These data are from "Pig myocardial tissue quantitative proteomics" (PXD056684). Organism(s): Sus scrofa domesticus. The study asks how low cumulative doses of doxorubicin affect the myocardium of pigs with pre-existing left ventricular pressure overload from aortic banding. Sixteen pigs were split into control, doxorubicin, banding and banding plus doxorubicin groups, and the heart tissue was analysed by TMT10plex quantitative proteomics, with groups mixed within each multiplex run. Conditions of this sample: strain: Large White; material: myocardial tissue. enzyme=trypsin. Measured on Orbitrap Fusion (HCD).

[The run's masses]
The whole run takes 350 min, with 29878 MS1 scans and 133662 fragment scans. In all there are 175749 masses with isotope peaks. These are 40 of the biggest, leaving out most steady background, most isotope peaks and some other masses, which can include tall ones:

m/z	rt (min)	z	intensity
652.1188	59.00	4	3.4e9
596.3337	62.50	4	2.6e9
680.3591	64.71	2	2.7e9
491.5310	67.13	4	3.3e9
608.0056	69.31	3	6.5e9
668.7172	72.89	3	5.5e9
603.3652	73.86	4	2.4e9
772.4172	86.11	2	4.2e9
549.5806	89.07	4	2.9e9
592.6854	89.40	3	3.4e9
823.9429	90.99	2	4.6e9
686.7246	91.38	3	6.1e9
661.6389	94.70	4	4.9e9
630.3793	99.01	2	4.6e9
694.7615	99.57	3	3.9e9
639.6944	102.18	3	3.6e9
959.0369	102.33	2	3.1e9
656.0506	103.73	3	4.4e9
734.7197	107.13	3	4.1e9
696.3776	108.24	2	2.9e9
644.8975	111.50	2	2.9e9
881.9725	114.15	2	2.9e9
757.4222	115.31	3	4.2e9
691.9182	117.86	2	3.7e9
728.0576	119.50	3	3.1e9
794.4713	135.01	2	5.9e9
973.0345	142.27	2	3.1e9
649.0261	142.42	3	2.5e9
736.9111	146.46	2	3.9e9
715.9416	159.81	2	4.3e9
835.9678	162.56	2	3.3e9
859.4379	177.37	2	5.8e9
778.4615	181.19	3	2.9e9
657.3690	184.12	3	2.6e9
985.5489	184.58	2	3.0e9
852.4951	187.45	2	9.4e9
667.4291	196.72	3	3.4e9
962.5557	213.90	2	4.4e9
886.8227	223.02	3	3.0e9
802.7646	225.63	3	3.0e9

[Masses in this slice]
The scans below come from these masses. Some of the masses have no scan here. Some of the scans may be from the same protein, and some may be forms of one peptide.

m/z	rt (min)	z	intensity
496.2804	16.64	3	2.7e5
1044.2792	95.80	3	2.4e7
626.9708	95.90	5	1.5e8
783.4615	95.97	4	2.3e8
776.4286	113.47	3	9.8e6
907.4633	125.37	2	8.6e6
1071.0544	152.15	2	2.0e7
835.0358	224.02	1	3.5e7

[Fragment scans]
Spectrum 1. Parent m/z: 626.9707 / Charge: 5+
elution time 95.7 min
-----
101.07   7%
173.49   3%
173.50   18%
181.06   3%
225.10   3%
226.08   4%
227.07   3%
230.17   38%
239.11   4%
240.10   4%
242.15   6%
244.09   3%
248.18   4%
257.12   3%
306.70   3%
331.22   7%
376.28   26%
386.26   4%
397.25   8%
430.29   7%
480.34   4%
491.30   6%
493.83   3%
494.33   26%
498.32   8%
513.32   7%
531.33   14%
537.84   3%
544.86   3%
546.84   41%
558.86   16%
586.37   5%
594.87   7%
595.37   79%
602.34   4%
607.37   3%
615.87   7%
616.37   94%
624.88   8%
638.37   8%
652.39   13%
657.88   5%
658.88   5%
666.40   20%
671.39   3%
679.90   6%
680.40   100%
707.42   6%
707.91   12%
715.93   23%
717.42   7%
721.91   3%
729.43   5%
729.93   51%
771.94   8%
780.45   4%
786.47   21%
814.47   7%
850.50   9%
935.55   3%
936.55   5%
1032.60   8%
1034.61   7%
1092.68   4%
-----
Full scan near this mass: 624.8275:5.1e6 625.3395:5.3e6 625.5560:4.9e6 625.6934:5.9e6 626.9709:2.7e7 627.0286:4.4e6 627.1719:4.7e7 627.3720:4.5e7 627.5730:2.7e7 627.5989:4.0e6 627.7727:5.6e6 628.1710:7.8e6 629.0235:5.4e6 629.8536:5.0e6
Fragment assignments: y1 +K(tmt) (376.28); y2 +D (491.30); y3 +F (638.37); y4++ +K(tmt) (498.32); y5 +P (1092.68); y5++ (546.84); y6++ +P (595.37); y6+++ (397.25); y7++ +N (652.39); y9++ +QQ (780.45); b1 +(tmt)-T (331.22); b2 +V (430.29); b3 +T (531.33); b5++ +VK(tmt) (494.33); b6++ +E (558.86); b7++ +D (616.37); b8++ +Q (680.40); b9++ +V (729.93); b10++ +L (786.47); b11++ +Q (850.50); y5-H2O++ (537.84); y6-H2O++ (586.37); y8-H2O++ (707.42); y8-NH3++ (707.91); y9-NH3++ (771.94); b3-H2O (513.32); b7-H2O++ (607.37); b8-H2O++ (671.39); LQ internal (242.15); DQ internal (244.09); QQ internal (257.12); K(tmt)ED internal (602.34); PPK(tmt)FD internal (814.47); Q immonium (101.07); whole tag (230.17)
Interpretation: (tmt)-TVTVK(tmt)EDQVLQQNPPK(tmt)FDK(tmt) (99%)

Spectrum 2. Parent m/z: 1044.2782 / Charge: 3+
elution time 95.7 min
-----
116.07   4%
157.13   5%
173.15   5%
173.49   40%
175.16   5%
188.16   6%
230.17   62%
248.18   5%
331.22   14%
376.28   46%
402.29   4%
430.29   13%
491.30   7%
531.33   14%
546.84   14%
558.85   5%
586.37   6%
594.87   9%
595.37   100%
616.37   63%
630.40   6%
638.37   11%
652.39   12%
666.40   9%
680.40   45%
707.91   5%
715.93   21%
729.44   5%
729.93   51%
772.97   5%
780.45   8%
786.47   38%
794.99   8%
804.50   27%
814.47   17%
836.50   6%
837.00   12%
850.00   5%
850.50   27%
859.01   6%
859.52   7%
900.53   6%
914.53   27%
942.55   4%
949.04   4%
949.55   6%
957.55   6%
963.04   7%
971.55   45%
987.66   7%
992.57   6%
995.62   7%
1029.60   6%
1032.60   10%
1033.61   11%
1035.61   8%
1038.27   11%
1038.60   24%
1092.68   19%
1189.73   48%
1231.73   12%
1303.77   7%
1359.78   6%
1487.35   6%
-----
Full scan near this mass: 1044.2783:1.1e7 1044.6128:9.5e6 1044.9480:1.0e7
The same neutral mass as scan 1, at another charge and at about the same time. Recurring here: that scan's y1, y2, y3, y5, y5++, y6++, y7++ and y9++.
Fragment assignments: y1 +K(tmt) (376.28); y2 +D (491.30); y3 +F (638.37); y4 +K(tmt) (995.62); y5 +P (1092.68); y5++ (546.84); y6 +P (1189.73); y6++ (595.37); y7 +N (1303.77); y7++ (652.39); y9++ +QQ (780.45); b1 +(tmt)-T (331.22); b2 +V (430.29); b3 +T (531.33); b4 +V (630.40); b5 +K(tmt) (987.66); b6++ +E (558.85); b7 +D (1231.73); b7++ (616.37); b8 +Q (1359.78); b8++ (680.40); b9++ +V (729.93); b10++ +L (786.47); b11++ +Q (850.50); b12++ +Q (914.53); b13++ +N (971.55); y6-H2O++ (586.37); y8-NH3++ (707.91); b13-NH3++ (963.04); a2 (402.29); parent-H2O+++ (1038.27); parent-NH3+++ (1038.60); PPK(tmt)FD internal (814.47); whole tag (230.17)
Interpretation: (tmt)-TVTVK(tmt)EDQVLQQNPPK(tmt)FDK(tmt) (99%)

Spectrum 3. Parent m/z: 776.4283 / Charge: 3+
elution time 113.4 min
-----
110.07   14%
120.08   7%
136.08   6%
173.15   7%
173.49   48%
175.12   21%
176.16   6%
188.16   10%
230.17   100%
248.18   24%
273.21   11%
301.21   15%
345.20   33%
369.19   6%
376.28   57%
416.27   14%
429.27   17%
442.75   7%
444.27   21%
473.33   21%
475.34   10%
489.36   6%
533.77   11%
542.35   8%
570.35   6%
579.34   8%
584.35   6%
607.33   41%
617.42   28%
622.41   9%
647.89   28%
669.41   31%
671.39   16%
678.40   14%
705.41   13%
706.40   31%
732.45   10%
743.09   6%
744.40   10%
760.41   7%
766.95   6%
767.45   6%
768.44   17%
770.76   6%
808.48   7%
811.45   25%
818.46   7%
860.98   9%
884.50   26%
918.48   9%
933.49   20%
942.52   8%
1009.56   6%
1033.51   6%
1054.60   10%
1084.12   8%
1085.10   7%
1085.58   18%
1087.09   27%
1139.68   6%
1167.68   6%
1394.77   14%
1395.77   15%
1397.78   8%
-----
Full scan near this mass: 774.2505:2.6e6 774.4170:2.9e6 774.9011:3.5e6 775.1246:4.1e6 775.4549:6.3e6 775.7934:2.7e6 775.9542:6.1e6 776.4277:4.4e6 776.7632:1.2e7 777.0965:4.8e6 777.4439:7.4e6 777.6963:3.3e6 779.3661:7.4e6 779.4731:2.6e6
Fragment assignments: y1 +K(tmt) (376.28); y2 +V (475.34); y3 +F (622.41); y4 +E(cam) (808.48); y6++ +K(tmt)E (647.89); y7++ +D (705.41); y9++ +PD (811.45); y10++ +V (860.98); y11++ +Y (942.52); b1 +(tmt)-D (345.20); b2 +V (444.27); b3 +Y (607.33); b4 +V (706.40); b6 +PD (918.48); b7 +D (1033.51); b9++ +K(tmt)E (760.41); a2 (416.27); a3 (579.34); a4 (678.40); parent-NH3+++ (770.76); F immonium (120.08); Y immonium (136.08); whole tag (230.17)
Interpretation: (tmt)-DVYVPDDK(tmt)EE(cam)FVK(tmt) (90%)

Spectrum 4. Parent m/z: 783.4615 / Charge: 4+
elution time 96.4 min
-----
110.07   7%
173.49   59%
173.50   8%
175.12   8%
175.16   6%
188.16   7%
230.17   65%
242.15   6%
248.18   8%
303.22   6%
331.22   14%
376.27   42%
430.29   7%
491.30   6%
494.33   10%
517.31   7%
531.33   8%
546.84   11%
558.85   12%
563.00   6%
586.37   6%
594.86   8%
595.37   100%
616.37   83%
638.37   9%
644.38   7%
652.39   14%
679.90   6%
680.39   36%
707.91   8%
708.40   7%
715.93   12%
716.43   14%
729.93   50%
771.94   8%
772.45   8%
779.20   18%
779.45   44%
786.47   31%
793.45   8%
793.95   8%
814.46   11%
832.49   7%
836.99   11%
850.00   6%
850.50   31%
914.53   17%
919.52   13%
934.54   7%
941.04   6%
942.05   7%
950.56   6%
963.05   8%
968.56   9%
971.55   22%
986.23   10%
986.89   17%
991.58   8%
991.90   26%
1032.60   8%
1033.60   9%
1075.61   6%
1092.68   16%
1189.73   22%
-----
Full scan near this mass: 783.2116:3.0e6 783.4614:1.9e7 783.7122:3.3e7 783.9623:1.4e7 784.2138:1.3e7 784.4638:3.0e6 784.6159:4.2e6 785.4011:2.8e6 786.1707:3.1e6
Same neutral mass as scan 1, in a different charge state. The peaks in common include scan 1's b11++, y1, y2, y3, y5, y5++, y6++ and y7++.
Fragment assignments: y1 +K(tmt) (376.27); y2 +D (491.30); y3 +F (638.37); y5 +PK(tmt) (1092.68); y5++ (546.84); y6 +P (1189.73); y6++ (595.37); y7++ +N (652.39); y10++ +LQQ (836.99); y12++ +QV (950.56); b1 +(tmt)-T (331.22); b2 +V (430.29); b3 +T (531.33); b5++ +VK(tmt) (494.33); b6++ +E (558.85); b7++ +D (616.37); b8++ +Q (680.39); b9++ +V (729.93); b10++ +L (786.47); b11++ +Q (850.50); b12++ +Q (914.53); b13++ +N (971.55); y6-H2O++ (586.37); y8-NH3++ (707.91); y9-NH3++ (771.94); y12-NH3++ (942.05); a1 (303.22); parent-NH3++++ (779.20); LQ internal (242.15); PPK(tmt)FD internal (814.46); whole tag (230.17); parent-NH3++++ isotope (779.45)
Interpretation: (tmt)-TVTVK(tmt)EDQVLQQNPPK(tmt)FDK(tmt) (99%)

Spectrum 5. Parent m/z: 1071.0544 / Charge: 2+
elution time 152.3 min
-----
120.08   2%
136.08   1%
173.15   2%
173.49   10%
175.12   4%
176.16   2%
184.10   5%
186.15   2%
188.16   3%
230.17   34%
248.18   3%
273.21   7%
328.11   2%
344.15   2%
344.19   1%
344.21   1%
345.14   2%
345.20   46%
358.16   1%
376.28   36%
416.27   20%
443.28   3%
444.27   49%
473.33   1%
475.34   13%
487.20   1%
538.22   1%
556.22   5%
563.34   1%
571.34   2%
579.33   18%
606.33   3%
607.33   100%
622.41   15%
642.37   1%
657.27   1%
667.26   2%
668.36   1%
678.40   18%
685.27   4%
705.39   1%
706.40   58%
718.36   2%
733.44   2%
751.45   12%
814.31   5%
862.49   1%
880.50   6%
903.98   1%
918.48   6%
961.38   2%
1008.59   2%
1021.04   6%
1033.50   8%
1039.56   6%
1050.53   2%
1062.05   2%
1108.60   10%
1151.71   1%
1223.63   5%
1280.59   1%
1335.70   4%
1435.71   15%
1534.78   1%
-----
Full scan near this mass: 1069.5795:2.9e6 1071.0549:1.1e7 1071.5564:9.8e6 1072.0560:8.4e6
Against scan 3, this peptide measures about 186.17 Da lighter. Recurring here: scan 3's b2, b3, b4, b6, b7, y1, y2 and y3. Moved by the same mass, divided by the ion's charge: that scan's y9++ to 718.36.
Fragment assignments: y1 +K(tmt) (376.28); y2 +V (475.34); y3 +F (622.41); y4 +E (751.45); y5 +E (880.50); y6 +K(succ) (1108.60); y7 +D (1223.63); y9 +PD (1435.71); y9++ (718.36); y10 +V (1534.78); b1 +(tmt)-D (345.20); b2 +V (444.27); b3 +Y (607.33); b4 +V (706.40); b6 +PD (918.48); b7 +D (1033.50); y4-H2O (733.44); y5-H2O (862.49); a2 (416.27); a3 (579.33); a4 (678.40); parent-H2O++ (1062.05); PDD internal (328.11); DK(succ) internal (344.15); K(succ)E internal (358.16); K(succ)EE internal (487.20); PDDK(succ) internal (556.22); PDDK(succ)E internal (685.27); PDDK(succ)EE internal (814.31); F immonium (120.08); Y immonium (136.08); whole tag (230.17)
Interpretation: (tmt)-DVYVPDDK(succ)EEFVK(tmt) (90%)

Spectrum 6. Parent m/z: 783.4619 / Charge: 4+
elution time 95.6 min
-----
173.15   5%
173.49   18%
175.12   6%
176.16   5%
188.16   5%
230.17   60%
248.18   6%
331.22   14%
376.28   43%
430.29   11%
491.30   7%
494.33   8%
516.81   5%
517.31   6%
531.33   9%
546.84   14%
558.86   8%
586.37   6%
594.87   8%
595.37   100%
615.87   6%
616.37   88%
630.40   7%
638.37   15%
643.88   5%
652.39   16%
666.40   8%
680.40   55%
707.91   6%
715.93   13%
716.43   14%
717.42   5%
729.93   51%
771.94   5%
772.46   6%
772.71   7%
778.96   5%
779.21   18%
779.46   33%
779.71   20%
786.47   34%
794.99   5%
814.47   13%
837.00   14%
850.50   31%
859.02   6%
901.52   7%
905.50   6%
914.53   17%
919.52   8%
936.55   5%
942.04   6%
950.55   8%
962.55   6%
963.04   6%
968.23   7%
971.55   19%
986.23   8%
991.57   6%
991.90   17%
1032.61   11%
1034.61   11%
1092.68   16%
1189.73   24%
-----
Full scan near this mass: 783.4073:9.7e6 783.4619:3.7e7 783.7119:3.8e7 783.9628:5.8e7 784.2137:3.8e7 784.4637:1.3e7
Same neutral mass as scan 1, in a different charge state and at about the same time. Recurring here: that scan's b11++, y1, y2, y3, y5, y5++, y6++ and y7++.
Fragment assignments: y1 +K(tmt) (376.28); y2 +D (491.30); y3 +F (638.37); y5 +PK(tmt) (1092.68); y5++ (546.84); y6 +P (1189.73); y6++ (595.37); y7++ +N (652.39); y10++ +LQQ (837.00); y12++ +QV (950.55); b1 +(tmt)-T (331.22); b2 +V (430.29); b3 +T (531.33); b4 +V (630.40); b5++ +K(tmt) (494.33); b6++ +E (558.86); b7++ +D (616.37); b8++ +Q (680.40); b9++ +V (729.93); b10++ +L (786.47); b11++ +Q (850.50); b12++ +Q (914.53); b13++ +N (971.55); y6-H2O++ (586.37); y7-NH3++ (643.88); y8-NH3++ (707.91); y9-NH3++ (771.94); y12-NH3++ (942.04); b13-H2O++ (962.55); b13-NH3++ (963.04); parent-H2O++++ (778.96); parent-NH3++++ (779.21); PPK(tmt)FD internal (814.47); whole tag (230.17); parent-NH3++++ isotope (779.46); parent-NH3++++ 2nd isotope (779.71)
Interpretation: (tmt)-TVTVK(tmt)EDQVLQQNPPK(tmt)FDK(tmt) (99%)

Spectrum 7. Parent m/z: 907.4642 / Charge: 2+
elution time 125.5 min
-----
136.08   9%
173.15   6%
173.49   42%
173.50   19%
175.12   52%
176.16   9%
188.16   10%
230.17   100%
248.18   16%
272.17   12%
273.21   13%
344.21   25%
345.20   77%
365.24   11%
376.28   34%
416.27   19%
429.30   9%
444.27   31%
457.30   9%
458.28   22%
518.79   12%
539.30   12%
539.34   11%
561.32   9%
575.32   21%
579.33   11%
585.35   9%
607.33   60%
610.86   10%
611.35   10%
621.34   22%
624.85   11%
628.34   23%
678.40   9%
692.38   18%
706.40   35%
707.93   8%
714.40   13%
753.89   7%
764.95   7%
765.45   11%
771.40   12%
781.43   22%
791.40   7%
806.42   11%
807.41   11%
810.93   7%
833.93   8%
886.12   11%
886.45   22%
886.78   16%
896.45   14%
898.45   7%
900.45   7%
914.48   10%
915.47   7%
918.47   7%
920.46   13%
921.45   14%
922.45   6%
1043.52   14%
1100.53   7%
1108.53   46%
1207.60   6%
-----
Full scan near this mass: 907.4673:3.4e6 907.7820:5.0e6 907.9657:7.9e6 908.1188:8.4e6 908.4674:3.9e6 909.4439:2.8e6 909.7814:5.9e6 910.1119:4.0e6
Against scan 3, this peptide measures about 513.35 Da lighter. Shared peaks include scan 3's b1, b2, b3, b4 and b6.
Fragment assignments: y4 (781.43); y5 +D (896.45); y7 +PD (1108.53); y8 +V (1207.60); b1 +(tmt)-D (345.20); b2 +V (444.27); b3 +Y (607.33); b4 +V (706.40); b6 +PD (918.47); a2 (416.27); a3 (579.33); a4 (678.40); parent-H2O++ (898.45); Y immonium (136.08); whole tag (230.17)
Interpretation: (tmt)-DVYVPDDK(tmt)EEF (99%)

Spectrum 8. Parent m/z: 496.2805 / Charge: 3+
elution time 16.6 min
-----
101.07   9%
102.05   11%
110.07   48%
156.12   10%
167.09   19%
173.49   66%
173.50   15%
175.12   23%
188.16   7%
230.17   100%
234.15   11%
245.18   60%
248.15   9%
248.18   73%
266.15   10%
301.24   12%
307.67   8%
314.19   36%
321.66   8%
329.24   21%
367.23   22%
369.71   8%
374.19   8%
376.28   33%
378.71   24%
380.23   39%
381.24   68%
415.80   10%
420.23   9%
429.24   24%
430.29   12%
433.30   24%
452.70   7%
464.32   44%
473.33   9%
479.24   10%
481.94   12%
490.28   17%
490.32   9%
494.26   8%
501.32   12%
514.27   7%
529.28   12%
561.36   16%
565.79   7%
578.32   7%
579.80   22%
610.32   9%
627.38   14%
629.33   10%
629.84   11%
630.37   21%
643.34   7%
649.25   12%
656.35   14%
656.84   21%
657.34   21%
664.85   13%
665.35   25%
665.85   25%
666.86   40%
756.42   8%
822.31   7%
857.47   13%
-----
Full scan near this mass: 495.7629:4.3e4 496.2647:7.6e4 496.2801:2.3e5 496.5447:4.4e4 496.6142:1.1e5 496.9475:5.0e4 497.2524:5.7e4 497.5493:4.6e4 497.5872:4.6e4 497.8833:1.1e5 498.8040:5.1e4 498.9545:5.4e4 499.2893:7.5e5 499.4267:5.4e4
Fragment assignments: y1 +K(tmt) (376.28); y2 +G (433.30); y3 +H(cam) (627.38); y3++ (314.19); y4 +E (756.42); y4++ (378.71); y5 +T (857.47); y5++ (429.24); y7++ +AE (529.28); y8++ +T (579.80); b1 +(tmt)-V (329.24); b2 +T (430.29); b3 +A (501.32); b4 +E (630.37); y4-H2O++ (369.71); y5-H2O++ (420.23); a1 (301.24); a3 (473.33); parent-H2O+++ (490.28); E immonium (102.05); H immonium (110.07); whole tag (230.17)
Interpretation: (tmt)-VTAETEH(cam)GK(tmt) (75%); else none of these (25%)

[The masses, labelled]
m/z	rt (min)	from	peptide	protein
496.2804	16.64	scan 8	(tmt)-VTAETEH(cam)GK(tmt) (uncertain)	MYH7, if the peptide is right
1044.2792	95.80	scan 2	(tmt)-TVTVK(tmt)EDQVLQQNPPK(tmt)FDK(tmt)	MYH7
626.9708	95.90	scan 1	(tmt)-TVTVK(tmt)EDQVLQQNPPK(tmt)FDK(tmt)	MYH7
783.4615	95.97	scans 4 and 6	(tmt)-TVTVK(tmt)EDQVLQQNPPK(tmt)FDK(tmt)	MYH7
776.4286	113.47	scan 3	(tmt)-DVYVPDDK(tmt)EE(cam)FVK(tmt)	MYH7
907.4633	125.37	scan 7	(tmt)-DVYVPDDK(tmt)EEF	MYH7
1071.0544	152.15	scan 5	(tmt)-DVYVPDDK(succ)EEFVK(tmt)	MYH7
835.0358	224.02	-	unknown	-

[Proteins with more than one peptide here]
- Scans 1, 2, 3, 4, 5, 6 and 7: 3 peptides of Myosin-7 (MYH7, P79293). These scans cover residues 36-48 and 68-86 of its 1935 residues. Scan 8 may belong here too.